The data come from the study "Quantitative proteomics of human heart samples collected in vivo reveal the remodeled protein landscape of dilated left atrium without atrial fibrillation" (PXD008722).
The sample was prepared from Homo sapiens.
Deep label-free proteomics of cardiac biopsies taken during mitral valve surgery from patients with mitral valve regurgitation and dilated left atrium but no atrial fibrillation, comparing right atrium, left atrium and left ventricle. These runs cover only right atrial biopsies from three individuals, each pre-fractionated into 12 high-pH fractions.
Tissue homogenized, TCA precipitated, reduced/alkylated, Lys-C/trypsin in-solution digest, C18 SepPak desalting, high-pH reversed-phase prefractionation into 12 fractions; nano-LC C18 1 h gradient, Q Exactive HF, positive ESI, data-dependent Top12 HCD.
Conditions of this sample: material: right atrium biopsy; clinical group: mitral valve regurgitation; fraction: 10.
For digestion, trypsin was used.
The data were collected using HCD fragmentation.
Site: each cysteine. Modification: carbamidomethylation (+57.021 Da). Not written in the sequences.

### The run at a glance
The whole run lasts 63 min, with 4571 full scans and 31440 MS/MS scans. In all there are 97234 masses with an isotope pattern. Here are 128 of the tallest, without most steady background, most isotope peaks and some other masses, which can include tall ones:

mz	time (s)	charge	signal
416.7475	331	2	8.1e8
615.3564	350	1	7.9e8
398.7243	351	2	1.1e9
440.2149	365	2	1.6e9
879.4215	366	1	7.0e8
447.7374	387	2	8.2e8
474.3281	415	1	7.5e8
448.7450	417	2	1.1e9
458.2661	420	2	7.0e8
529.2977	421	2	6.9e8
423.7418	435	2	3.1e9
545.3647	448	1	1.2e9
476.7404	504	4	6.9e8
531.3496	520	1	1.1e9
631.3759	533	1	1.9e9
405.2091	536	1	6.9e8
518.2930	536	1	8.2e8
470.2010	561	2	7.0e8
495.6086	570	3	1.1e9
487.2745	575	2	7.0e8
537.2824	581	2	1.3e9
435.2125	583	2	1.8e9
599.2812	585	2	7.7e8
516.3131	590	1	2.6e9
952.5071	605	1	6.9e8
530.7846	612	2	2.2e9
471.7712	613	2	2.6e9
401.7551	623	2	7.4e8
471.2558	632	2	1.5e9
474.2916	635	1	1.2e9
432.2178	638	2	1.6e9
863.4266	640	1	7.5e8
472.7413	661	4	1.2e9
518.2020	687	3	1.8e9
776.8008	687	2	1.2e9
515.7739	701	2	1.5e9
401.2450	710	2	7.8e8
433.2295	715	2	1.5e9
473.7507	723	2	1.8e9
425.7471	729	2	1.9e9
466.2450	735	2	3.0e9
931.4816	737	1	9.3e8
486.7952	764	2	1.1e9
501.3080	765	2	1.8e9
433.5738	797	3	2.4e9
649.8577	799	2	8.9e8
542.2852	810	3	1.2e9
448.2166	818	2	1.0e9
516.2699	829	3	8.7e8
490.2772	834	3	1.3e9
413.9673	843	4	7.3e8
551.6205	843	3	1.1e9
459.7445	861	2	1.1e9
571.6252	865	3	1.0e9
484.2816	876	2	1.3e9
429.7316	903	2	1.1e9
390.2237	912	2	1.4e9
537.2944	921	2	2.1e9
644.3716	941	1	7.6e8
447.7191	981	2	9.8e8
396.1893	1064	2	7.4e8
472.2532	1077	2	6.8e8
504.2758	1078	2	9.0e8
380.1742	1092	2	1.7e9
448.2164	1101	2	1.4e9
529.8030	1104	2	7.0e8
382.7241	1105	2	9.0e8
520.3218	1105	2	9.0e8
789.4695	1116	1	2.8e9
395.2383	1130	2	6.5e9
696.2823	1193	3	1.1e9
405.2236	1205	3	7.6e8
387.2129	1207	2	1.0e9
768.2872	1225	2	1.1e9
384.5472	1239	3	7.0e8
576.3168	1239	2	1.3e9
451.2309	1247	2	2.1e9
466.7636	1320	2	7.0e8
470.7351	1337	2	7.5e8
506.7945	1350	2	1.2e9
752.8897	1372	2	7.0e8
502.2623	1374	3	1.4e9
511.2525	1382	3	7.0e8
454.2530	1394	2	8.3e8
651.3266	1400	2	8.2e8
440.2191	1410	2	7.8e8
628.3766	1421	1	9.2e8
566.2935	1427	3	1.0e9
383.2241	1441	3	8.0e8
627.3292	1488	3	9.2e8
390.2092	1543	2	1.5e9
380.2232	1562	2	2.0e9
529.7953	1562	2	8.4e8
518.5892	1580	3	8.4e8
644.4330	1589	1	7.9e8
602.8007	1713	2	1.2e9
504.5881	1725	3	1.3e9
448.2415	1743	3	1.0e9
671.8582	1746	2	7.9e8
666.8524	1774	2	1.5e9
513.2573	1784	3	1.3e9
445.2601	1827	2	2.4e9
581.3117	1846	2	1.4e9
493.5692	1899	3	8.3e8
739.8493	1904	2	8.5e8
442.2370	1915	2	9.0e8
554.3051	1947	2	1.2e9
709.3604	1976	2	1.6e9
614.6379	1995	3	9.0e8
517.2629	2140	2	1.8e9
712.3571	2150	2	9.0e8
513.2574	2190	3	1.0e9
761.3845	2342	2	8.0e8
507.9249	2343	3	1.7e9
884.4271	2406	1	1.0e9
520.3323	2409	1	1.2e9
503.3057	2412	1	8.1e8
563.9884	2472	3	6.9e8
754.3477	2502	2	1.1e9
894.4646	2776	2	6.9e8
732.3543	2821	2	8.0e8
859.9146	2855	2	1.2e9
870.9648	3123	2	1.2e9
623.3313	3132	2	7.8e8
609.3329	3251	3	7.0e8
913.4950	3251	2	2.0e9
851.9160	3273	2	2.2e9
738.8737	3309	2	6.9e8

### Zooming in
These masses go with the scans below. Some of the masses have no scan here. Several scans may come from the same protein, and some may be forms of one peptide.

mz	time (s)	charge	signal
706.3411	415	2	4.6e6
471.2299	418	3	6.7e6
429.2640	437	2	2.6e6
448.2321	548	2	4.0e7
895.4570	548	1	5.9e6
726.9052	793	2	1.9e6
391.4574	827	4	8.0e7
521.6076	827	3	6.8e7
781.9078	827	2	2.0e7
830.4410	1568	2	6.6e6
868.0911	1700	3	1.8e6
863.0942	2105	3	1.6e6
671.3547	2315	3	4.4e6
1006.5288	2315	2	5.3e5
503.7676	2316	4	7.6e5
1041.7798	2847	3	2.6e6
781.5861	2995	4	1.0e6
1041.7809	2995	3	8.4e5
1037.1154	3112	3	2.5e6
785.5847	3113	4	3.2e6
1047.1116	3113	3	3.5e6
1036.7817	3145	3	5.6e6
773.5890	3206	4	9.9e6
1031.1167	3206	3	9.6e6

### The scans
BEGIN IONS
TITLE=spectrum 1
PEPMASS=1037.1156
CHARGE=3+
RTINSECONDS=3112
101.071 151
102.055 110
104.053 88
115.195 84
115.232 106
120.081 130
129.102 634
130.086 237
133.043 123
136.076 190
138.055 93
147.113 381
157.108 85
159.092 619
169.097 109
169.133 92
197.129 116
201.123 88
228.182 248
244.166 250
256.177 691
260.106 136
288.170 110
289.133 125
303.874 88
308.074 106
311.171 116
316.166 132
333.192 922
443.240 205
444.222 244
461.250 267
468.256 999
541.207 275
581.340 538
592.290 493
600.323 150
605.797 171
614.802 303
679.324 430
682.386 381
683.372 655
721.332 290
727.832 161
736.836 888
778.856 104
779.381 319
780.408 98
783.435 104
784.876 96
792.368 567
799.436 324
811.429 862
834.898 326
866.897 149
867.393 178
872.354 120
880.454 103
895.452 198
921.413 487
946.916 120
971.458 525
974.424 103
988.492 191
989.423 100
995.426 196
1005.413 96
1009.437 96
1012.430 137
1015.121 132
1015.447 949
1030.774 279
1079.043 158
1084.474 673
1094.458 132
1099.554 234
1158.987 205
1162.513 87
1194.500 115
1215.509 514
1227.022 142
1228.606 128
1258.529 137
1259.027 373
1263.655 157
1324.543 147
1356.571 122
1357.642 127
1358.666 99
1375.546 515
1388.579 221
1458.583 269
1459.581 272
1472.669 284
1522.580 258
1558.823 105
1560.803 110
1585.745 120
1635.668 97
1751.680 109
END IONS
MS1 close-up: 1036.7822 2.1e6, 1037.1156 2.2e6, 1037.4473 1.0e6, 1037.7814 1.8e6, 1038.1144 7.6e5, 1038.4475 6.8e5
Fragment matches: 147.11 [y1]; 333.19 [y2]; 461.25 [y3]; 592.29 [y4]; 721.33 [y5]; 792.37 [y6]; 921.41 [y7]; 1084.47 [y8]; 1215.51 [y9]; 1375.55 [y10]; 1522.58 [y11]; 1635.67 [y12]; 256.18 [b2]; 468.26 [b4]; 581.34 [b5]; 682.39 [b6]; 811.43 [b7]; 971.46 [b8]; 1099.55 [b9]; 1228.61 [b10]; 614.80 [b10^2+]; 1357.64 [b11]; 679.32 [b11^2+]; 1472.67 [b12]; 736.84 [b12^2+]; 1585.75 [b13]; 866.90 [b14^2+]; 946.92 [b15^2+]; 1012.43 [b16^2+]; 1258.53 [b20^2+]; 129.10 [y1-H2O]; 130.09 [y1-NH3]; 316.17 [y2-NH3]; 443.24 [y3-H2O]; 444.22 [y3-NH3]; 1458.58 [y11-CH4SO]; 120.08 [b2-NH3^2+]; 605.80 [b10-H2O^2+]; 727.83 [b12-H2O^2+]; 228.18 [a2]; 783.44 [a7]; 1030.77 [p-NH3^3+]; 169.13 [internal VP-CO]; 197.13 [internal VP]; 260.11 [internal MQ]; 289.13 [internal CK]; 308.07 [internal M(+15.99)C]; 101.07 [imm. Q]; 102.06 [imm. E]; 104.05 [imm. M]; 133.04 [imm. C(cam)]; 136.08 [imm. Y]; 159.09 [imm. W]; 867.39 [b14^2+ isotope]; 1259.03 [b20^2+ isotope]; 1459.58 [y11-CH4SO isotope]
Matches:
- RVPDITECKEEDIM(+15.99)CMYEAEMQWK at M+2: 0.99

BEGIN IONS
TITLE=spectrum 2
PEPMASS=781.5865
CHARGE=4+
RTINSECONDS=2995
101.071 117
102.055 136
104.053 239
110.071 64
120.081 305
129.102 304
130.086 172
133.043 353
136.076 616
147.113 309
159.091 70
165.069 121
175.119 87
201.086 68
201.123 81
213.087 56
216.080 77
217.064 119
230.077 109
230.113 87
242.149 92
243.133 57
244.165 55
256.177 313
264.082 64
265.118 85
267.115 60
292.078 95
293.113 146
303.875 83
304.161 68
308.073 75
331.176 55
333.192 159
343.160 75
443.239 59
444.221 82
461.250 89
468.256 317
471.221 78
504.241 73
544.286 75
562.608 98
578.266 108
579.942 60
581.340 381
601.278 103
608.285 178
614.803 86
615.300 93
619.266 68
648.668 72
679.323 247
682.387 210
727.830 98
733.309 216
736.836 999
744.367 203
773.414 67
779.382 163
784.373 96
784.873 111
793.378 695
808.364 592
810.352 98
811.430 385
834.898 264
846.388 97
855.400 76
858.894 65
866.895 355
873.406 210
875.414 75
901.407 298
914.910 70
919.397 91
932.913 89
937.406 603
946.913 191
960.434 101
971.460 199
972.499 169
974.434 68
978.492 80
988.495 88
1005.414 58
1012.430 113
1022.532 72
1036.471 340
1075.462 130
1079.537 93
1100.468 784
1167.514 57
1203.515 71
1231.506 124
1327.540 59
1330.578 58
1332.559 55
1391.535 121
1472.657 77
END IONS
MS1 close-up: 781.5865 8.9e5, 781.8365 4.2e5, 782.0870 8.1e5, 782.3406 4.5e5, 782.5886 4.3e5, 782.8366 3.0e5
Fragment matches: 147.11 [y1]; 333.19 [y2]; 461.25 [y3]; 608.29 [y4]; 808.36 [y6]; 937.41 [y7]; 1100.47 [y8]; 1231.51 [y9]; 1391.54 [y10]; 256.18 [b2]; 468.26 [b4]; 581.34 [b5]; 682.39 [b6]; 811.43 [b7]; 971.46 [b8]; 614.80 [b10^2+]; 679.32 [b11^2+]; 1472.66 [b12]; 736.84 [b12^2+]; 793.38 [b13^2+]; 866.90 [b14^2+]; 578.27 [b14^3+]; 946.91 [b15^2+]; 1012.43 [b16^2+]; 129.10 [y1-H2O]; 130.09 [y1-NH3]; 443.24 [y3-H2O]; 444.22 [y3-NH3]; 544.29 [y4-CH4SO]; 744.37 [y6-CH4SO]; 873.41 [y7-CH4SO]; 919.40 [y7-H2O]; 1036.47 [y8-CH4SO]; 1167.51 [y9-CH4SO]; 1327.54 [y10-CH4SO]; 120.08 [b2-NH3^2+]; 727.83 [b12-H2O^2+]; 784.37 [b13-H2O^2+]; 784.87 [b13-NH3^2+]; 201.09 [internal EA]; 213.09 [internal PD]; 264.08 [internal CM-CO]; 265.12 [internal YE-CO]; 292.08 [internal CM]; 293.11 [internal YE]; 308.07 [internal M(+15.99)C]; 101.07 [imm. Q]; 102.06 [imm. E]; 104.05 [imm. M]; 133.04 [imm. C(cam)]; 136.08 [imm. Y]; 159.09 [imm. W]; 615.30 [b10^2+ isotope]
Matches:
- RVPDITECKEEDIM(+15.99)CMYEAEM(+15.99)QWK: 0.99

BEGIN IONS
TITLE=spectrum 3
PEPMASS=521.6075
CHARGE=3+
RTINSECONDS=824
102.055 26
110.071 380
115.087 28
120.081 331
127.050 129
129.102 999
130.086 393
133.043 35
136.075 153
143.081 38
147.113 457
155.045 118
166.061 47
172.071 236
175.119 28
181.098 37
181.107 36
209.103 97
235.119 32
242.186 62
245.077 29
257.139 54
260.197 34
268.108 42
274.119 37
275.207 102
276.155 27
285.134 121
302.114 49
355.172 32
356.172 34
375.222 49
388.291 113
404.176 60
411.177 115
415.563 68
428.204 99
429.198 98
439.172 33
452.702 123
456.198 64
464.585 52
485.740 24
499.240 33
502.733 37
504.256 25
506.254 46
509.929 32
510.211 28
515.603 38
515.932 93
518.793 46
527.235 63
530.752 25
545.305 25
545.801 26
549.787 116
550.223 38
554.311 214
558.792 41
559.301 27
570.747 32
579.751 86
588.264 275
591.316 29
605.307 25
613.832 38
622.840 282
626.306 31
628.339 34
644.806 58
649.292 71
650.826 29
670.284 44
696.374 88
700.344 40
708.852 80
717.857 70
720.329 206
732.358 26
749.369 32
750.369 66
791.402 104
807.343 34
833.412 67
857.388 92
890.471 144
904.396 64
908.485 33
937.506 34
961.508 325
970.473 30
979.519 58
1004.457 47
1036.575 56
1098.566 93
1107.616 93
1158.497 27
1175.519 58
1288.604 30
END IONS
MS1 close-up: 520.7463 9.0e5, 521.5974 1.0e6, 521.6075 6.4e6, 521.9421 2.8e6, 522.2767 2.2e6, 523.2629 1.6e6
Fragment matches: 147.11 [y1]; 275.21 [y2]; 388.29 [y3]; 937.51 [y7]; 1036.58 [y8]; 518.79 [y8^2+]; 1107.62 [y9]; 554.31 [y9^2+]; 622.84 [y10^2+]; 415.56 [y10^3+]; 696.37 [y11^2+]; 464.59 [y11^3+]; 172.07 [b2]; 456.20 [b4]; 527.24 [b5]; 626.31 [b6]; 530.75 [b9^2+]; 1175.52 [b10]; 588.26 [b10^2+]; 1288.60 [b11]; 644.81 [b11^2+]; 708.85 [b12^2+]; 129.10 [y1-H2O]; 130.09 [y1-NH3]; 545.31 [y9-H2O^2+]; 545.80 [y9-NH3^2+]; 613.83 [y10-H2O^2+]; 155.05 [b2-NH3]; 302.11 [b3-NH3]; 439.17 [b4-NH3]; 510.21 [b5-NH3]; 1158.50 [b10-NH3]; 579.75 [b10-NH3^2+]; 700.34 [b12-NH3^2+]; 428.20 [a4]; 499.24 [a5]; 515.60 [p-H2O^3+]; 515.93 [p-NH3^3+]; 181.11 [internal HA-CO]; 209.10 [internal HA]; 242.19 [internal LK]; 257.14 [internal FH-CO]; 285.13 [internal FH]; 356.17 [internal FHA]; 550.22 [internal YRDD]; 110.07 [imm. H]; 120.08 [imm. F]; 136.08 [imm. Y]
Matches:
- GNFHAVYRDDLKK: 0.99

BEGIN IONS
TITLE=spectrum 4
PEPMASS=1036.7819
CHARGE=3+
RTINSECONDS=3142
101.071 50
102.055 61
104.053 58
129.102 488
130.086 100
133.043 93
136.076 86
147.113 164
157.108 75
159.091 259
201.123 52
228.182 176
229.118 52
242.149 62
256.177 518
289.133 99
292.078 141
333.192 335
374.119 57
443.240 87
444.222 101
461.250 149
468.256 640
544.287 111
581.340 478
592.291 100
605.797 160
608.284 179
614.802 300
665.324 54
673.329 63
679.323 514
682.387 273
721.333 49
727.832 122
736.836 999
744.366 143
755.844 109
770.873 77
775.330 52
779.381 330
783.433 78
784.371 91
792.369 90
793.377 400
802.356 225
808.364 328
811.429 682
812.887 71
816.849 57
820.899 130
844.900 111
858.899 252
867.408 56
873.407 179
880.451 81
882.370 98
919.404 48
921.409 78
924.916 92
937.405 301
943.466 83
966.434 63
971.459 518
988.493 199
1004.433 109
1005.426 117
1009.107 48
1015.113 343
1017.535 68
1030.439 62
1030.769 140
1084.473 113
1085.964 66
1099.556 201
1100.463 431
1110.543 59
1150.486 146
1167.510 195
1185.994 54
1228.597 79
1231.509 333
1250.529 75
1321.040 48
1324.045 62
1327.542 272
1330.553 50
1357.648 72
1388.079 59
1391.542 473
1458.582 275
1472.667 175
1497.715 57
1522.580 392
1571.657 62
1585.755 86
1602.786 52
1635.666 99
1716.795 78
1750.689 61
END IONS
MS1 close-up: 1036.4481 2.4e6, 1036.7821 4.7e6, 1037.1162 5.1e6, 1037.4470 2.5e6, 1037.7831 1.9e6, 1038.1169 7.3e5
Fragment matches: 147.11 [y1]; 333.19 [y2]; 461.25 [y3]; 608.28 [y4]; 808.36 [y6]; 937.41 [y7]; 1100.46 [y8]; 1231.51 [y9]; 1391.54 [y10]; 1522.58 [y11]; 1635.67 [y12]; 1750.69 [y13]; 256.18 [b2]; 468.26 [b4]; 581.34 [b5]; 682.39 [b6]; 811.43 [b7]; 971.46 [b8]; 1099.56 [b9]; 1228.60 [b10]; 614.80 [b10^2+]; 1357.65 [b11]; 679.32 [b11^2+]; 1472.67 [b12]; 736.84 [b12^2+]; 1585.76 [b13]; 793.38 [b13^2+]; 1716.80 [b14]; 858.90 [b14^2+]; 1004.43 [b16^2+]; 1085.96 [b17^2+]; 1150.49 [b18^2+]; 1250.53 [b20^2+]; 1324.05 [b21^2+]; 1388.08 [b22^2+]; 129.10 [y1-H2O]; 130.09 [y1-NH3]; 443.24 [y3-H2O]; 444.22 [y3-NH3]; 544.29 [y4-CH4SO]; 673.33 [y5-CH4SO]; 744.37 [y6-CH4SO]; 873.41 [y7-CH4SO]; 919.40 [y7-H2O]; 1167.51 [y9-CH4SO]; 1327.54 [y10-CH4SO]; 1458.58 [y11-CH4SO]; 1571.66 [y12-CH4SO]; 605.80 [b10-H2O^2+]; 727.83 [b12-H2O^2+]; 784.37 [b13-H2O^2+]; 228.18 [a2]; 783.43 [a7]; 943.47 [a8]; 1015.11 [p-CH4SO^3+]; 1030.44 [p-H2O^3+]; 1030.77 [p-NH3^3+]; 201.12 [internal DI-CO]; 229.12 [internal DI]; 289.13 [internal CK]; 292.08 [internal MC]; 374.12 [internal EED]; 101.07 [imm. Q]; 102.06 [imm. E]; 104.05 [imm. M]; 133.04 [imm. C(cam)]; 136.08 [imm. Y]; 159.09 [imm. W]
Matches:
- RVPDITECKEEDIMCMYEAEM(+15.99)QWK at M+1: 0.99

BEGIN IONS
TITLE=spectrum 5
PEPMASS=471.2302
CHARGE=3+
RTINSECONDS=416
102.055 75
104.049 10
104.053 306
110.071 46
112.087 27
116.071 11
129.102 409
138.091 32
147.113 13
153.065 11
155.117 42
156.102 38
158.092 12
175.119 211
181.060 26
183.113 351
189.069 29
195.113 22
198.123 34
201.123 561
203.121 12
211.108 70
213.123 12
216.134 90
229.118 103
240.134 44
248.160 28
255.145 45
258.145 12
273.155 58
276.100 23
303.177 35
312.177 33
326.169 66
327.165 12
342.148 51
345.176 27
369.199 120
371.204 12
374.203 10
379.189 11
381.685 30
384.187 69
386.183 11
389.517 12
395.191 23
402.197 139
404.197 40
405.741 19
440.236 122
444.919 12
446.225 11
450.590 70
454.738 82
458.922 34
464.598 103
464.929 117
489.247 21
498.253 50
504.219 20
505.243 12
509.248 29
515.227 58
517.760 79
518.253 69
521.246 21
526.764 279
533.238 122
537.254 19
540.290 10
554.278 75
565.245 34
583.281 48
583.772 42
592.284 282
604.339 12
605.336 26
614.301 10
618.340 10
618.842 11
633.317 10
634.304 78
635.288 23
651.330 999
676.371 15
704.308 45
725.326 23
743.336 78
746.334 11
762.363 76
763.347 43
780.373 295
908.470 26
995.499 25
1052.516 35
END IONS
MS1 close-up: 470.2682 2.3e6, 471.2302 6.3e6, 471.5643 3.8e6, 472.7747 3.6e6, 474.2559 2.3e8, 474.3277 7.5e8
Fragment matches: 175.12 [y1]; 312.18 [y2]; 369.20 [y3]; 440.24 [y4]; 554.28 [y5]; 651.33 [y6]; 326.17 [y6^2+]; 780.37 [y7]; 908.47 [y8]; 454.74 [y8^2+]; 995.50 [y9]; 498.25 [y9^2+]; 1052.52 [y10]; 526.76 [y10^2+]; 592.28 [y11^2+]; 395.19 [y11^3+]; 229.12 [b2]; 158.09 [y1-NH3]; 537.25 [y5-NH3]; 634.30 [y6-NH3]; 762.36 [y7-H2O]; 763.35 [y7-NH3]; 381.69 [y7-H2O^2+]; 446.23 [y8-NH3^2+]; 489.25 [y9-H2O^2+]; 517.76 [y10-H2O^2+]; 518.25 [y10-NH3^2+]; 583.28 [y11-H2O^2+]; 583.77 [y11-NH3^2+]; 211.11 [b2-H2O]; 342.15 [b3-H2O]; 614.30 [b6-H2O]; 743.34 [b7-H2O]; 102.06 [a1]; 201.12 [a2]; 189.07 [internal MG]; 198.12 [internal SK-H2O]; 216.13 [internal SK]; 240.13 [internal KE-H2O]; 255.15 [internal GSK-H2O]; 258.15 [internal KE]; 273.16 [internal GSK]; 276.10 [internal MGS]; 327.17 [internal SKE-H2O]; 345.18 [internal SKE]; 402.20 [internal GSKE]; 404.20 [internal MGSK]; 104.05 [imm. M]; 110.07 [imm. H]; 112.09 [imm. R-NH3]
Matches:
- EVMGSKEPNAGHR: 0.99

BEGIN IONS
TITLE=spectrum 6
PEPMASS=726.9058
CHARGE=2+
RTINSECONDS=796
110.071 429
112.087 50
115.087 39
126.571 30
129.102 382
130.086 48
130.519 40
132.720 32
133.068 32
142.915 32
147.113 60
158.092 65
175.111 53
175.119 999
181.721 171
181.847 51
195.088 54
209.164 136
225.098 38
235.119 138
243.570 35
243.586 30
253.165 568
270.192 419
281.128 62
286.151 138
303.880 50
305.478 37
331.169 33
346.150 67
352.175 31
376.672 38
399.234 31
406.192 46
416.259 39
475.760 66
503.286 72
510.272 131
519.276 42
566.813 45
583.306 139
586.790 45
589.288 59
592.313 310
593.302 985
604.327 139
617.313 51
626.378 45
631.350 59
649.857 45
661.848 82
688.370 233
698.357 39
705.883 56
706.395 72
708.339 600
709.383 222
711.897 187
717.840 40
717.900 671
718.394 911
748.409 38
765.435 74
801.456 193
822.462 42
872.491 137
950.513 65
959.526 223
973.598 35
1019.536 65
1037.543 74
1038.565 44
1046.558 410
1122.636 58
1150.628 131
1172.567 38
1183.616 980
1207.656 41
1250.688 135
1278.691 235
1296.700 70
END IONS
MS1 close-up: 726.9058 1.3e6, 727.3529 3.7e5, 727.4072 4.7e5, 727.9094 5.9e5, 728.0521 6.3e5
Fragment matches: 175.12 [y1]; 416.26 [y4]; 503.29 [y5]; 631.35 [y7]; 688.37 [y8]; 801.46 [y9]; 872.49 [y10]; 959.53 [y11]; 1046.56 [y12]; 1183.62 [y13]; 592.31 [y13^2+]; 270.19 [b2]; 765.44 [b7]; 822.46 [b8]; 950.51 [b10]; 475.76 [b10^2+]; 1037.54 [b11]; 519.28 [b11^2+]; 1150.63 [b12]; 1207.66 [b13]; 604.33 [b13^2+]; 1278.69 [b14]; 158.09 [y1-NH3]; 286.15 [y3-NH3]; 399.23 [y4-NH3]; 583.31 [y13-H2O^2+]; 661.85 [y14-NH3^2+]; 253.17 [b2-NH3]; 748.41 [b7-NH3]; 1019.54 [b11-H2O]; 510.27 [b11-H2O^2+]; 566.81 [b12-H2O^2+]; 1122.64 [a12]; 1250.69 [a14]; 717.90 [p-H2O^2+]; 718.39 [p-NH3^2+]; 225.10 [internal HS]; 110.07 [imm. H]; 112.09 [imm. R-NH3]
Matches:
- LRHSSALGGASLGAR: 0.99

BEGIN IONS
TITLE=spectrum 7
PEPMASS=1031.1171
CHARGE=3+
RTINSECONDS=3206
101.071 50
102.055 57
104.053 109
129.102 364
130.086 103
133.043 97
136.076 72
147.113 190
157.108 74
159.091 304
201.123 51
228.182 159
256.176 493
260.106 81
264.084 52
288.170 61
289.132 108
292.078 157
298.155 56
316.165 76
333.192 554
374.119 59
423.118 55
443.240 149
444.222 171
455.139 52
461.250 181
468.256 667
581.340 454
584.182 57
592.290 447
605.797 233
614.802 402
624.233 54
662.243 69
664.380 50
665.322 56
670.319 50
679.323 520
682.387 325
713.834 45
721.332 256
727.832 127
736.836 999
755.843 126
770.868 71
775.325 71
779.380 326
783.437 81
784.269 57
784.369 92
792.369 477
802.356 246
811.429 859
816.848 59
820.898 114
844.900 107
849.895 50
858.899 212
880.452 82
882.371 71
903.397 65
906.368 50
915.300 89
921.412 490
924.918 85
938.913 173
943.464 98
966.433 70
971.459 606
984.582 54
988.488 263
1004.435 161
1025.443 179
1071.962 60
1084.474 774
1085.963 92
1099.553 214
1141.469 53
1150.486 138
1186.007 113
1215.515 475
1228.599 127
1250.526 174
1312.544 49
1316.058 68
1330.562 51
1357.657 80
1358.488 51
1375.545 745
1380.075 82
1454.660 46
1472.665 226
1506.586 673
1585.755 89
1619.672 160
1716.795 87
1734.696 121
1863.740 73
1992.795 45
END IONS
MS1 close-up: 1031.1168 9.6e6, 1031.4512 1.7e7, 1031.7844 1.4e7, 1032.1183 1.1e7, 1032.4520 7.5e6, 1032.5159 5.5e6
Relative to scan 2, this peptide measures about 31.99 Da lighter. Recurring here: that scan's b8, b10^2+, b11^2+, b12, b12^2+, y1, y2 and y3.
Fragment matches: 147.11 [y1]; 333.19 [y2]; 461.25 [y3]; 592.29 [y4]; 721.33 [y5]; 792.37 [y6]; 921.41 [y7]; 1084.47 [y8]; 1215.52 [y9]; 1375.55 [y10]; 1506.59 [y11]; 1619.67 [y12]; 1734.70 [y13]; 1863.74 [y14]; 1992.80 [y15]; 1312.54 [y20^2+]; 256.18 [b2]; 468.26 [b4]; 581.34 [b5]; 682.39 [b6]; 811.43 [b7]; 971.46 [b8]; 1099.55 [b9]; 1228.60 [b10]; 614.80 [b10^2+]; 679.32 [b11^2+]; 1472.67 [b12]; 736.84 [b12^2+]; 1585.76 [b13]; 1716.80 [b14]; 858.90 [b14^2+]; 938.91 [b15^2+]; 1004.44 [b16^2+]; 1085.96 [b17^2+]; 1150.49 [b18^2+]; 1186.01 [b19^2+]; 1250.53 [b20^2+]; 1316.06 [b21^2+]; 1380.08 [b22^2+]; 129.10 [y1-H2O]; 130.09 [y1-NH3]; 316.17 [y2-NH3]; 443.24 [y3-H2O]; 444.22 [y3-NH3]; 903.40 [y7-H2O]; 664.38 [b6-H2O]; 605.80 [b10-H2O^2+]; 670.32 [b11-H2O^2+]; 1454.66 [b12-H2O]; 727.83 [b12-H2O^2+]; 784.37 [b13-H2O^2+]; 849.90 [b14-H2O^2+]; 228.18 [a2]; 783.44 [a7]; 943.46 [a8]; 1025.44 [p-NH3^3+]; 260.11 [internal MQ]; 264.08 [internal MC-CO]; 289.13 [internal CK]; 292.08 [internal MC]; 374.12 [internal EED]; 423.12 [internal MCM]; 455.14 [internal CMY]; 584.18 [internal CMYE]; 101.07 [imm. Q]; 102.06 [imm. E]; 104.05 [imm. M]; 133.04 [imm. C(cam)]; 136.08 [imm. Y]; 159.09 [imm. W]
Matches:
- RVPDITECKEEDIMCMYEAEMQWK: 0.99

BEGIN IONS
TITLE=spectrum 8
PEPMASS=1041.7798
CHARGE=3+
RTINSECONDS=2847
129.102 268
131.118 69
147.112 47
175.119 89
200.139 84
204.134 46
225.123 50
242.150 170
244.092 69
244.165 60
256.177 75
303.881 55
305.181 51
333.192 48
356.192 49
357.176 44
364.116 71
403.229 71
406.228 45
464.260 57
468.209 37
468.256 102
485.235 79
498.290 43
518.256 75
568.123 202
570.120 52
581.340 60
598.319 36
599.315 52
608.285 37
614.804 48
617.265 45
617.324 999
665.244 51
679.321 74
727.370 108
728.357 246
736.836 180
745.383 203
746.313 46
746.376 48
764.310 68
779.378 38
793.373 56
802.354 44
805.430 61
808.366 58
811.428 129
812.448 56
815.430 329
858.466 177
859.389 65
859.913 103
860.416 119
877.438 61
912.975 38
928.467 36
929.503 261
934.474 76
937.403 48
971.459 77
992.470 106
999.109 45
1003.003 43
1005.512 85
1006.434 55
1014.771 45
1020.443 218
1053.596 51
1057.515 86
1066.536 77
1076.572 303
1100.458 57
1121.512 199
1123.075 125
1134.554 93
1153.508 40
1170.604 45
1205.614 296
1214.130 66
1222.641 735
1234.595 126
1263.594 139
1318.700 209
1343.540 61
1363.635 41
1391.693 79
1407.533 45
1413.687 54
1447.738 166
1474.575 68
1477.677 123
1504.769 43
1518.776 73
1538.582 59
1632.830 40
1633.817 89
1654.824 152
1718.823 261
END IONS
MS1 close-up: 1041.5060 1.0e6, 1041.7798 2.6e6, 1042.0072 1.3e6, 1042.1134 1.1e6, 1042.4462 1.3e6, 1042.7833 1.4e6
Same neutral mass as scan 2, in a different charge state, but 2 min earlier. A modification may sit on another residue here, which would move the fragments between the two sites. Shared peaks include scan 2's b11^2+, b12^2+, b13^2+, y1, y2, y4, y6 and y7.
Fragment matches: 147.11 [y1]; 333.19 [y2]; 608.29 [y4]; 808.37 [y6]; 937.40 [y7]; 1407.53 [y10]; 1538.58 [y11]; 256.18 [b2]; 468.26 [b4]; 581.34 [b5]; 811.43 [b7]; 971.46 [b8]; 614.80 [b10^2+]; 679.32 [b11^2+]; 736.84 [b12^2+]; 793.37 [b13^2+]; 129.10 [y1-H2O]; 1343.54 [y10-CH4SO]; 1474.58 [y11-CH4SO]; 1020.44 [p-CH4SO^3+]
Matches:
- RVPDITECKEEDIMCM(+15.99)YEAEM(+15.99)QWK: 0.85
Probably mixed in: VTTM(+15.99)DAELEFAIQPNTTGK, 2+, precursor 1041.51. Ions: 204.13 [y2]; 305.18 [y3]; 406.23 [y4]; 617.32 [y6]; 745.38 [y7]; 764.31 [b7]; 858.47 [y8]; 929.50 [y9]; 1006.43 [b9]; 1076.57 [y10]; 1153.51 [b10]; 1205.61 [y11]; 1318.70 [y12]; 1447.74 [y13]; 1518.78 [y14]

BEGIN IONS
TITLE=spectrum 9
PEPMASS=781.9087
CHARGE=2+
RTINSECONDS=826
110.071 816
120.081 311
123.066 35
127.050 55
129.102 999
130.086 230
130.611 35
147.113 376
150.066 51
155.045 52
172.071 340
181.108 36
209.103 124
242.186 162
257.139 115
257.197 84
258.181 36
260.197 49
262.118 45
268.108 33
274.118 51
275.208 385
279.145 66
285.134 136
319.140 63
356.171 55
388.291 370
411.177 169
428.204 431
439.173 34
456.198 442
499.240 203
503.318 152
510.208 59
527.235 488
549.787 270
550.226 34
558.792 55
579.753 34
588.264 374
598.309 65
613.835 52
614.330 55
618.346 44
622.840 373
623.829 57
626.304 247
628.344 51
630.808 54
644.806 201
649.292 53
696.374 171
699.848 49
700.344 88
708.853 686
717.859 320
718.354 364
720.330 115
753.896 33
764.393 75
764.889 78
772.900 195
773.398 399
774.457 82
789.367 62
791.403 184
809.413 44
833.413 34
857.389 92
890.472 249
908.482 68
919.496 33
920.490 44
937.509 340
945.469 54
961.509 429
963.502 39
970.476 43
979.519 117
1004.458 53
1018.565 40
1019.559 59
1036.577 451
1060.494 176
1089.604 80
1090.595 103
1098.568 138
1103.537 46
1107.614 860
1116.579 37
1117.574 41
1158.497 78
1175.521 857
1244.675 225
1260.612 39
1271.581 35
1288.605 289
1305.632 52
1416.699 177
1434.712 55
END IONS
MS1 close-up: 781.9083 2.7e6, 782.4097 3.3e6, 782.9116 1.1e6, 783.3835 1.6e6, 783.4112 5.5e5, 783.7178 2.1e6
The same neutral mass as scan 3, at another charge and at about the same time. Shared peaks include that scan's y1, y2, y3, y7, y8, y9, y10^2+ and y11^2+.
Fragment matches: 147.11 [y1]; 275.21 [y2]; 388.29 [y3]; 503.32 [y4]; 618.35 [y5]; 937.51 [y7]; 1036.58 [y8]; 1107.61 [y9]; 1244.68 [y10]; 622.84 [y10^2+]; 696.37 [y11^2+]; 172.07 [b2]; 319.14 [b3]; 456.20 [b4]; 527.24 [b5]; 626.30 [b6]; 789.37 [b7]; 945.47 [b8]; 1060.49 [b9]; 1175.52 [b10]; 588.26 [b10^2+]; 1288.61 [b11]; 644.81 [b11^2+]; 1416.70 [b12]; 708.85 [b12^2+]; 129.10 [y1-H2O]; 130.09 [y1-NH3]; 257.20 [y2-H2O]; 258.18 [y2-NH3]; 919.50 [y7-H2O]; 920.49 [y7-NH3]; 1018.57 [y8-H2O]; 1019.56 [y8-NH3]; 1089.60 [y9-H2O]; 1090.60 [y9-NH3]; 613.84 [y10-H2O^2+]; 614.33 [y10-NH3^2+]; 155.05 [b2-NH3]; 439.17 [b4-NH3]; 510.21 [b5-NH3]; 1158.50 [b10-NH3]; 579.75 [b10-NH3^2+]; 1271.58 [b11-NH3]; 699.85 [b12-H2O^2+]; 700.34 [b12-NH3^2+]; 428.20 [a4]; 499.24 [a5]; 598.31 [a6]; 1260.61 [a11]; 772.90 [p-H2O^2+]; 773.40 [p-NH3^2+]; 181.11 [internal HA-CO]; 209.10 [internal HA]; 242.19 [internal LK]; 257.14 [internal FH-CO]; 262.12 [internal NF]; 285.13 [internal FH]; 356.17 [internal FHA]; 550.23 [internal YRDD]; 110.07 [imm. H]; 120.08 [imm. F]
Matches:
- GNFHAVYRDDLKK: 0.99

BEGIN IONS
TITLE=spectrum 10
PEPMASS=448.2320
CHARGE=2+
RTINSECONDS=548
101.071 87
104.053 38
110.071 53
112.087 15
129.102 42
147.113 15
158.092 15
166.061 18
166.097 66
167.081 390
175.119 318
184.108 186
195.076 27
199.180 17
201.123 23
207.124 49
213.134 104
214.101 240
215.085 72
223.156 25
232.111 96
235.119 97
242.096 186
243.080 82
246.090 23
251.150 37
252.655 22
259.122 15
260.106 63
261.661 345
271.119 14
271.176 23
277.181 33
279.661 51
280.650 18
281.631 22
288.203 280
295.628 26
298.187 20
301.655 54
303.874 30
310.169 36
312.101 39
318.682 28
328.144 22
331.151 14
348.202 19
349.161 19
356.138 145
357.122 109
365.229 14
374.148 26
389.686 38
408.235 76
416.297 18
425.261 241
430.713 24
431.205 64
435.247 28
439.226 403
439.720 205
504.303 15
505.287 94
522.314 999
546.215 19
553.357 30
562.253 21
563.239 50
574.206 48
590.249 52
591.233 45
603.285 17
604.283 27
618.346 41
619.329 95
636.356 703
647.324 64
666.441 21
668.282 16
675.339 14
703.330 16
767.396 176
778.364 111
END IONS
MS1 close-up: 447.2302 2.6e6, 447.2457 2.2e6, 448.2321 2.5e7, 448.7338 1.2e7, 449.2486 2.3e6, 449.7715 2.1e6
Fragment matches: 175.12 [y1]; 288.20 [y2]; 425.26 [y3]; 522.31 [y4]; 261.66 [y4^2+]; 636.36 [y5]; 318.68 [y5^2+]; 767.40 [y6]; 260.11 [b2]; 374.15 [b3]; 158.09 [y1-NH3]; 271.18 [y2-NH3]; 408.24 [y3-NH3]; 504.30 [y4-H2O]; 505.29 [y4-NH3]; 619.33 [y5-NH3]; 310.17 [y5-NH3^2+]; 242.10 [b2-H2O]; 243.08 [b2-NH3]; 356.14 [b3-H2O]; 357.12 [b3-NH3]; 590.25 [b5-H2O]; 591.23 [b5-NH3]; 295.63 [b5-H2O^2+]; 703.33 [b6-H2O]; 101.07 [a1]; 232.11 [a2]; 439.23 [p-H2O^2+]; 439.72 [p-NH3^2+]; 207.12 [internal PH-CO]; 223.16 [internal HI-CO]; 235.12 [internal PH]; 246.09 [internal MN]; 251.15 [internal HI]; 348.20 [internal PHI]; 349.16 [internal NPH]; 104.05 [imm. M]; 110.07 [imm. H]; 112.09 [imm. R-NH3]
Matches:
- QMNPHIR: 0.99

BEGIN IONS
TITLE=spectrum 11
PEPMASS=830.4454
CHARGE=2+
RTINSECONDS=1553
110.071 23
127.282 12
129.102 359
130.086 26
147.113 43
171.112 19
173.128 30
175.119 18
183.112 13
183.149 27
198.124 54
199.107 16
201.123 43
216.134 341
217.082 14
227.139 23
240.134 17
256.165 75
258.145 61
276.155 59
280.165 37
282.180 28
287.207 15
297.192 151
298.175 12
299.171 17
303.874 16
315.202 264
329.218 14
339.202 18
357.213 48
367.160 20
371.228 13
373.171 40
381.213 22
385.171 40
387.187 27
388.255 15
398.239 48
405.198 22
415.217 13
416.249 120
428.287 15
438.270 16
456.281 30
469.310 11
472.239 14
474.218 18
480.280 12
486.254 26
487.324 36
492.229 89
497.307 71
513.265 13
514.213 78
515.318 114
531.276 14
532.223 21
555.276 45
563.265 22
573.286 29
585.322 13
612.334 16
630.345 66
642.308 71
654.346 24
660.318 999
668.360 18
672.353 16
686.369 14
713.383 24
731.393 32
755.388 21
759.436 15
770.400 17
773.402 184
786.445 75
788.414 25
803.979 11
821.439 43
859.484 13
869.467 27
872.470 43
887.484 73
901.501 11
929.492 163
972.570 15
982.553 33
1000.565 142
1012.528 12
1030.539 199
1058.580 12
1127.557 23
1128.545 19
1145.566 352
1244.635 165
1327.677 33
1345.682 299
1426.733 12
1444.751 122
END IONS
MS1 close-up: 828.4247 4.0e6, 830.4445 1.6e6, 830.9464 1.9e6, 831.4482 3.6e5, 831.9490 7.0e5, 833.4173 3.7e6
Fragment matches: 147.11 [y1]; 276.16 [y2]; 405.20 [y3]; 492.23 [y4]; 563.27 [y5]; 660.32 [y6]; 773.40 [y7]; 872.47 [y8]; 929.49 [y9]; 1030.54 [y10]; 1145.57 [y11]; 573.29 [y11^2+]; 1244.64 [y12]; 1345.68 [y13]; 1444.75 [y14]; 216.13 [b2]; 315.20 [b3]; 416.25 [b4]; 515.32 [b5]; 630.35 [b6]; 731.39 [b7]; 788.41 [b8]; 887.48 [b9]; 1000.57 [b10]; 129.10 [y1-H2O]; 130.09 [y1-NH3]; 258.15 [y2-H2O]; 387.19 [y3-H2O]; 474.22 [y4-H2O]; 642.31 [y6-H2O]; 755.39 [y7-H2O]; 1012.53 [y10-H2O]; 1127.56 [y11-H2O]; 1128.55 [y11-NH3]; 1327.68 [y13-H2O]; 1426.73 [y14-H2O]; 198.12 [b2-H2O]; 199.11 [b2-NH3]; 297.19 [b3-H2O]; 298.18 [b3-NH3]; 398.24 [b4-H2O]; 497.31 [b5-H2O]; 612.33 [b6-H2O]; 713.38 [b7-H2O]; 770.40 [b8-H2O]; 869.47 [b9-H2O]; 982.55 [b10-H2O]; 287.21 [a3]; 388.26 [a4]; 487.32 [a5]; 859.48 [a9]; 972.57 [a10]; 821.44 [p-H2O^2+]; 173.13 [internal VT-CO]; 183.11 [internal VT-H2O]; 201.12 [internal VT]; 217.08 [internal DT]; 282.18 [internal IPA]; 329.22 [internal KVT]; 371.23 [internal TGVI]; 373.17 [internal VDTG]; 385.17 [internal PASE]; 415.22 [internal VTVD]; 428.29 [internal KVTV]; 514.21 [internal PASEE]
Matches:
- SKVTVDTGVIPASEEK: 0.99

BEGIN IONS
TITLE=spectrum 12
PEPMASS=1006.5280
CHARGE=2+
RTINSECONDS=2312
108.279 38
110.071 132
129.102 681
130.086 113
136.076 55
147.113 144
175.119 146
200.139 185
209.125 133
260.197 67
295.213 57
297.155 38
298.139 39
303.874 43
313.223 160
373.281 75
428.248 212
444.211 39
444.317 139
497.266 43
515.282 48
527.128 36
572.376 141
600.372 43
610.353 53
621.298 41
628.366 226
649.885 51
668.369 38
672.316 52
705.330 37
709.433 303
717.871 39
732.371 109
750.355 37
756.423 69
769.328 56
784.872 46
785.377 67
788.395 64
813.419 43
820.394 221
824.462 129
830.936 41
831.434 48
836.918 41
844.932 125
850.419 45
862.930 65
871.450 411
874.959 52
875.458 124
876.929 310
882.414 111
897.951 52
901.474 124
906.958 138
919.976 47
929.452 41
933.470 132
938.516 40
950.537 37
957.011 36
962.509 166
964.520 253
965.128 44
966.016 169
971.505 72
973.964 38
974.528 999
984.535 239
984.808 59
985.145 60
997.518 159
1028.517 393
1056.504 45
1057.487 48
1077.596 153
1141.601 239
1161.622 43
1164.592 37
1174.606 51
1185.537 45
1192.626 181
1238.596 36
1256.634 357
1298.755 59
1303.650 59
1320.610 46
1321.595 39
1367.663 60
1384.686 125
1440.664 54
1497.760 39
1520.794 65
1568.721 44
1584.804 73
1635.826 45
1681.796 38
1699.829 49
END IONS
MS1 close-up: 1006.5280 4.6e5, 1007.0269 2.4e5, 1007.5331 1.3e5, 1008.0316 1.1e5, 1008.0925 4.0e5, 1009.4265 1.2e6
Fragment matches: 147.11 [y1]; 260.20 [y2]; 373.28 [y3]; 444.32 [y4]; 572.38 [y5]; 709.43 [y6]; 824.46 [y7]; 971.51 [y8]; 1028.52 [y9]; 1141.60 [y10]; 1256.63 [y11]; 1384.69 [y12]; 1497.76 [y13]; 1584.80 [y14]; 1699.83 [y15]; 850.42 [y15^2+]; 906.96 [y16^2+]; 200.14 [b2]; 313.22 [b3]; 428.25 [b4]; 515.28 [b5]; 628.37 [b6]; 756.42 [b7]; 871.45 [b8]; 984.54 [b9]; 1440.66 [b13]; 1568.72 [b14]; 784.87 [b14^2+]; 820.39 [b15^2+]; 876.93 [b16^2+]; 933.47 [b17^2+]; 129.10 [y1-H2O]; 130.09 [y1-NH3]; 964.52 [y9-CH4SO]; 1192.63 [y11-CH4SO]; 1367.66 [y12-NH3]; 1520.79 [y14-CH4SO]; 1635.83 [y15-CH4SO]; 874.96 [y16-CH4SO^2+]; 897.95 [y16-H2O^2+]; 295.21 [b3-H2O]; 497.27 [b5-H2O]; 610.35 [b6-H2O]; 600.37 [a6]; 974.53 [p-CH4SO^2+]; 997.52 [p-H2O^2+]; 444.21 [internal DSLQ]; 110.07 [imm. H]; 785.38 [b14^2+ isotope]
Matches:
- AKLDSLQDIGM(+15.99)DHQALLK: 0.99

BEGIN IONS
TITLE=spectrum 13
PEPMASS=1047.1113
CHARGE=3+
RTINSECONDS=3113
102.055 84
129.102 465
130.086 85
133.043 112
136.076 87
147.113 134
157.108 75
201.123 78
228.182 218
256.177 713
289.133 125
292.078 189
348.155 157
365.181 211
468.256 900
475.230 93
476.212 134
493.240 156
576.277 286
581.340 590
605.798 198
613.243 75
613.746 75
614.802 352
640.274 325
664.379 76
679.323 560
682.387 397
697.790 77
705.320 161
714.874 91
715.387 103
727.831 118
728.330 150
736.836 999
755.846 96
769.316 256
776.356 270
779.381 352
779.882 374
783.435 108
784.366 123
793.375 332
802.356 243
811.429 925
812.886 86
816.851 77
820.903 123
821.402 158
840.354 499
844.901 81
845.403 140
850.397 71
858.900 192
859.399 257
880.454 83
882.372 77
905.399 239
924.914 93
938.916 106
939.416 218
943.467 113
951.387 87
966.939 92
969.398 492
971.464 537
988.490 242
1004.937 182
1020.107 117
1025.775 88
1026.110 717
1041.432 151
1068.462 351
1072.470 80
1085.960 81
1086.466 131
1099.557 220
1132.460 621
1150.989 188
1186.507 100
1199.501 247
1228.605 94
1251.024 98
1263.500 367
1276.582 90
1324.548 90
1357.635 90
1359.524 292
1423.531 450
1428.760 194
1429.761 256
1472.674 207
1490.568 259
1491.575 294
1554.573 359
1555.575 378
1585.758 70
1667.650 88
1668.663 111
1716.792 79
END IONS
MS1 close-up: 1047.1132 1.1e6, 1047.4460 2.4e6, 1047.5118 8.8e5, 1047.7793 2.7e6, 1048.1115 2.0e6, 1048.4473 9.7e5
Relative to scan 8, this peptide measures about 15.99 Da heavier. Recurring here: that scan's b5, b7, b8, b10^2+, b11^2+, b12^2+, b13^2+ and y1. Shifted by that mass: scan 8's y10 to 1423.53, y11 to 1554.57.
Fragment matches: 147.11 [y1]; 365.18 [y2]; 493.24 [y3]; 640.27 [y4]; 769.32 [y5]; 840.35 [y6]; 969.40 [y7]; 1132.46 [y8]; 1263.50 [y9]; 1423.53 [y10]; 1554.57 [y11]; 1667.65 [y12]; 256.18 [b2]; 468.26 [b4]; 581.34 [b5]; 682.39 [b6]; 811.43 [b7]; 971.46 [b8]; 1099.56 [b9]; 1228.61 [b10]; 614.80 [b10^2+]; 1357.64 [b11]; 679.32 [b11^2+]; 1472.67 [b12]; 736.84 [b12^2+]; 1585.76 [b13]; 793.38 [b13^2+]; 1716.79 [b14]; 858.90 [b14^2+]; 938.92 [b15^2+]; 1085.96 [b17^2+]; 129.10 [y1-H2O]; 130.09 [y1-NH3]; 348.16 [y2-NH3]; 475.23 [y3-H2O]; 476.21 [y3-NH3]; 576.28 [y4-CH4SO]; 705.32 [y5-CH4SO]; 776.36 [y6-CH4SO]; 905.40 [y7-CH4SO]; 951.39 [y7-H2O]; 1068.46 [y8-CH4SO]; 1199.50 [y9-CH4SO]; 1359.52 [y10-CH4SO]; 1490.57 [y11-CH4SO]; 664.38 [b6-H2O]; 605.80 [b10-H2O^2+]; 727.83 [b12-H2O^2+]; 728.33 [b12-NH3^2+]; 784.37 [b13-H2O^2+]; 228.18 [a2]; 783.44 [a7]; 943.47 [a8]; 1025.78 [p-CH4SO^3+]; 1041.43 [p-NH3^3+]; 289.13 [internal CK]; 292.08 [internal MC]; 102.06 [imm. E]; 133.04 [imm. C(cam)]; 136.08 [imm. Y]; 859.40 [b14^2+ isotope]; 939.42 [b15^2+ isotope]; 1086.47 [b17^2+ isotope]; 1491.58 [y11-CH4SO isotope]; 1555.58 [y11 isotope]; 1668.66 [y12 isotope]
Matches:
- RVPDITECKEEDIMCMYEAEM(+15.99)QW(+31.99)K: 0.90

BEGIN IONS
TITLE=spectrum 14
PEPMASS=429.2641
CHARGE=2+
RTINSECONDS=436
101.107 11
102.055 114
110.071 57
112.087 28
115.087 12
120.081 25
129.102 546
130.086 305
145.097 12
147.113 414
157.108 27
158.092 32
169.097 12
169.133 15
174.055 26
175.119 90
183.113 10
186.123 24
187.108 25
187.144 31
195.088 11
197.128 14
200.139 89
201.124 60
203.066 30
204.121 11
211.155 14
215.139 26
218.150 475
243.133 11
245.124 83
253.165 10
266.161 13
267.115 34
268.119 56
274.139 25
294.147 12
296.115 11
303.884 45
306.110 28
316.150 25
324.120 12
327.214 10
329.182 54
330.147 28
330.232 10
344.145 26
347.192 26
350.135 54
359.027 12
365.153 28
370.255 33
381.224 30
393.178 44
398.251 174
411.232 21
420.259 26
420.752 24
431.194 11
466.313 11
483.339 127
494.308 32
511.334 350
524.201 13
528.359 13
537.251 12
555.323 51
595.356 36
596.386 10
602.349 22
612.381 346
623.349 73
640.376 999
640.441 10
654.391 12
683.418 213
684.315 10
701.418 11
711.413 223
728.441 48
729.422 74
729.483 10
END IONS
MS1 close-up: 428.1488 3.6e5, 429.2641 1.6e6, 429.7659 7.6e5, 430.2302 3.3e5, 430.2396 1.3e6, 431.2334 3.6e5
Fragment matches: 147.11 [y1]; 218.15 [y2]; 347.19 [y3]; 266.16 [y5^2+]; 602.35 [y6]; 701.42 [y7]; 327.21 [b3]; 398.25 [b4]; 511.33 [b5]; 640.38 [b6]; 711.41 [b7]; 129.10 [y1-H2O]; 130.09 [y1-NH3]; 200.14 [y2-H2O]; 201.12 [y2-NH3]; 329.18 [y3-H2O]; 381.22 [b4-NH3]; 494.31 [b5-NH3]; 623.35 [b6-NH3]; 370.26 [a4]; 483.34 [a5]; 612.38 [a6]; 683.42 [a7]; 420.26 [p-H2O^2+]; 420.75 [p-NH3^2+]; 215.14 [internal LE-CO]; 243.13 [internal LE]; 101.11 [imm. K]; 102.06 [imm. E]; 112.09 [imm. R-NH3]
Matches:
- RVAALEAK: 0.99

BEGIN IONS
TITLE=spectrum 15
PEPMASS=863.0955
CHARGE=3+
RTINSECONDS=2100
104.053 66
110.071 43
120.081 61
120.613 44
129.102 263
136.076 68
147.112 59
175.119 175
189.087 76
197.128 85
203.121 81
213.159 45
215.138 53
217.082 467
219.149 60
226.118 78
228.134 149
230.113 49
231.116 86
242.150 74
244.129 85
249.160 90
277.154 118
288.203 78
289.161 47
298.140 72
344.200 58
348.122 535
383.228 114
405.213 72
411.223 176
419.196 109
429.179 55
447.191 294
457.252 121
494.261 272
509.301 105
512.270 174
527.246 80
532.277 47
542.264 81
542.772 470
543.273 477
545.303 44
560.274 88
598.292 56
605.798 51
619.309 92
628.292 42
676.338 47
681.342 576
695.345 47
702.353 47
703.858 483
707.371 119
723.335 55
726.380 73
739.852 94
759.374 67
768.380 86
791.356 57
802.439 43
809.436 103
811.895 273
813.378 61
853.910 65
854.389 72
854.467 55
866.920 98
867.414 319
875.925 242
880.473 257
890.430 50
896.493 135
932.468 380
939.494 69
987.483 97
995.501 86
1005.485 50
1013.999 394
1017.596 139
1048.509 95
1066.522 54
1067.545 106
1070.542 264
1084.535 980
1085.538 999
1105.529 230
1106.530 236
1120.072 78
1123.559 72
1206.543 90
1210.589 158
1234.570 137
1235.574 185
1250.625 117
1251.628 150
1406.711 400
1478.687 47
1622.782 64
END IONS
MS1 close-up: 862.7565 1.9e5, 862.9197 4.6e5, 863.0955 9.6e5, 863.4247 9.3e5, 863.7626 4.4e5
Fragment matches: 175.12 [y1]; 289.16 [y2]; 681.34 [y6]; 809.44 [y7]; 880.47 [y8]; 995.50 [y9]; 1123.56 [y10]; 1210.59 [y11]; 605.80 [y11^2+]; 1406.71 [y13]; 703.86 [y13^2+]; 768.38 [y14^2+]; 1622.78 [y15]; 811.90 [y15^2+]; 875.93 [y16^2+]; 932.47 [y17^2+]; 1014.00 [y18^2+]; 1070.54 [y19^2+]; 1120.07 [y20^2+]; 217.08 [b2]; 348.12 [b3]; 447.19 [b4]; 560.27 [b5]; 723.34 [b6]; 1106.53 [y10-NH3]; 695.35 [y13-NH3^2+]; 759.37 [y14-H2O^2+]; 866.92 [y16-H2O^2+]; 867.41 [y16-NH3^2+]; 1005.49 [y18-NH3^2+]; 429.18 [b4-H2O]; 542.26 [b5-H2O]; 189.09 [a2]; 419.20 [a4]; 532.28 [a5]; 197.13 [internal PV]; 203.12 [internal MV-CO]; 213.16 [internal VL]; 231.12 [internal MV]; 242.15 [internal IQ]; 249.16 [internal LY-CO]; 277.15 [internal LY]; 344.20 [internal MVL]; 405.21 [internal YIQ]; 527.25 [internal PVSQD]; 104.05 [imm. M]; 110.07 [imm. H]; 136.08 [imm. Y]
Matches:
- SEMVLYIQSEPVSQDAKPTGHNR at M+1: 0.99

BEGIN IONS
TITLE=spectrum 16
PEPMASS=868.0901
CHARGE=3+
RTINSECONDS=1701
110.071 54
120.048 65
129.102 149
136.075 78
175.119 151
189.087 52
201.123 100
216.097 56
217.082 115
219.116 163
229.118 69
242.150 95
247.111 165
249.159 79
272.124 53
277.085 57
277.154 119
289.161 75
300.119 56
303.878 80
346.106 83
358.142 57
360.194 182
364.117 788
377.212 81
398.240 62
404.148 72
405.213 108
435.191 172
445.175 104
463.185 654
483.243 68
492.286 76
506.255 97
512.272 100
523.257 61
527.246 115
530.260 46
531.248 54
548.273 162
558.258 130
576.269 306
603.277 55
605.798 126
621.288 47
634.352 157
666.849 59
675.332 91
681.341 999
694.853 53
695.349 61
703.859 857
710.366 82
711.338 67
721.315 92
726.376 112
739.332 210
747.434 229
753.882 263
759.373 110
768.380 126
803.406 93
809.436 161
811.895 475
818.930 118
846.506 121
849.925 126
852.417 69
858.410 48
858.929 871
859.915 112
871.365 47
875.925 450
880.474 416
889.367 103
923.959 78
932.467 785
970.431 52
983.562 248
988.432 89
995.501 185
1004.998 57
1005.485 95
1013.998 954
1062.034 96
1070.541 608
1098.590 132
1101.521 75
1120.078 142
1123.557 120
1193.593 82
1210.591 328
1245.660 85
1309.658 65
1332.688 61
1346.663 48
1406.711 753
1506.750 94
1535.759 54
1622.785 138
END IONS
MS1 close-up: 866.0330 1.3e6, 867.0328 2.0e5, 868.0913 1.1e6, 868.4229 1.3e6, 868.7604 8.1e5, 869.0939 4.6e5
Fragment matches: 175.12 [y1]; 289.16 [y2]; 483.24 [y4]; 681.34 [y6]; 809.44 [y7]; 880.47 [y8]; 995.50 [y9]; 1123.56 [y10]; 1210.59 [y11]; 605.80 [y11^2+]; 1309.66 [y12]; 1406.71 [y13]; 703.86 [y13^2+]; 1535.76 [y14]; 768.38 [y14^2+]; 1622.79 [y15]; 811.90 [y15^2+]; 875.93 [y16^2+]; 932.47 [y17^2+]; 1014.00 [y18^2+]; 1070.54 [y19^2+]; 1120.08 [y20^2+]; 1193.59 [y21^2+]; 217.08 [b2]; 364.12 [b3]; 463.19 [b4]; 576.27 [b5]; 739.33 [b6]; 852.42 [b7]; 694.85 [y13-H2O^2+]; 695.35 [y13-NH3^2+]; 759.37 [y14-H2O^2+]; 923.96 [y17-NH3^2+]; 1005.00 [y18-H2O^2+]; 1005.49 [y18-NH3^2+]; 1062.03 [y19-NH3^2+]; 300.12 [b3-CH4SO]; 346.11 [b3-H2O]; 445.18 [b4-H2O]; 512.27 [b5-CH4SO]; 558.26 [b5-H2O]; 675.33 [b6-CH4SO]; 721.32 [b6-H2O]; 189.09 [a2]; 435.19 [a4]; 548.27 [a5]; 711.34 [a6]; 216.10 [internal QS]; 219.12 [internal M(+15.99)V-CO]; 242.15 [internal IQ]; 247.11 [internal M(+15.99)V]; 249.16 [internal LY-CO]; 277.09 [internal EM(+15.99)]; 277.15 [internal LY]; 360.19 [internal M(+15.99)VL]; 398.24 [internal AKPT]; 405.21 [internal YIQ]; 523.26 [internal M(+15.99)VLY]; 527.25 [internal PVSQD]; 110.07 [imm. H]; 136.08 [imm. Y]
Matches:
- SEM(+15.99)VLYIQSEPVSQDAKPTGHNR: 0.99

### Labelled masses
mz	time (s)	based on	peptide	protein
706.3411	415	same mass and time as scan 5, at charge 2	EVMGSKEPNAGHR	SIRT5
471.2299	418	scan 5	EVMGSKEPNAGHR	SIRT5
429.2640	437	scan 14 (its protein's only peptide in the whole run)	RVAALEAK	ZFYVE19 (rests on one peptide)
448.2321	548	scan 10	QMNPHIR	UBA1
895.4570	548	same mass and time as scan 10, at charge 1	QMNPHIR	UBA1
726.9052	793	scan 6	LRHSSALGGASLGAR	NAGK
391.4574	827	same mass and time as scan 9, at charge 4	GNFHAVYRDDLKK	S100A8
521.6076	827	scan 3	GNFHAVYRDDLKK	S100A8
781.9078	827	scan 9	GNFHAVYRDDLKK	S100A8
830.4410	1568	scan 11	SKVTVDTGVIPASEEK	EIF5B
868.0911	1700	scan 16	SEM(+15.99)VLYIQSEPVSQDAKPTGHNR	SVIL
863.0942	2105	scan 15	SEMVLYIQSEPVSQDAKPTGHNR at M+1	SVIL
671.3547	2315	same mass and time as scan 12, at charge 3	AKLDSLQDIGM(+15.99)DHQALLK	NUCB2
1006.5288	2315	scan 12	AKLDSLQDIGM(+15.99)DHQALLK	NUCB2
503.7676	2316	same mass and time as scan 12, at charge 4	AKLDSLQDIGM(+15.99)DHQALLK	NUCB2
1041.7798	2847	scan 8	RVPDITECKEEDIMCM(+15.99)YEAEM(+15.99)QWK	NDUFB10
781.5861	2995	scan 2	RVPDITECKEEDIM(+15.99)CMYEAEM(+15.99)QWK	NDUFB10
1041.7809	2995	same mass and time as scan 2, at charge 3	RVPDITECKEEDIM(+15.99)CMYEAEM(+15.99)QWK	NDUFB10
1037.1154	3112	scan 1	RVPDITECKEEDIM(+15.99)CMYEAEMQWK at M+2	NDUFB10
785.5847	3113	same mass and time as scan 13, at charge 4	RVPDITECKEEDIMCMYEAEM(+15.99)QW(+31.99)K	NDUFB10
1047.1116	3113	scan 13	RVPDITECKEEDIMCMYEAEM(+15.99)QW(+31.99)K	NDUFB10
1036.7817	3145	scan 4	RVPDITECKEEDIMCMYEAEM(+15.99)QWK at M+1	NDUFB10
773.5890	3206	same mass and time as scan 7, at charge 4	RVPDITECKEEDIMCMYEAEMQWK	NDUFB10
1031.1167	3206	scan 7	RVPDITECKEEDIMCMYEAEMQWK	NDUFB10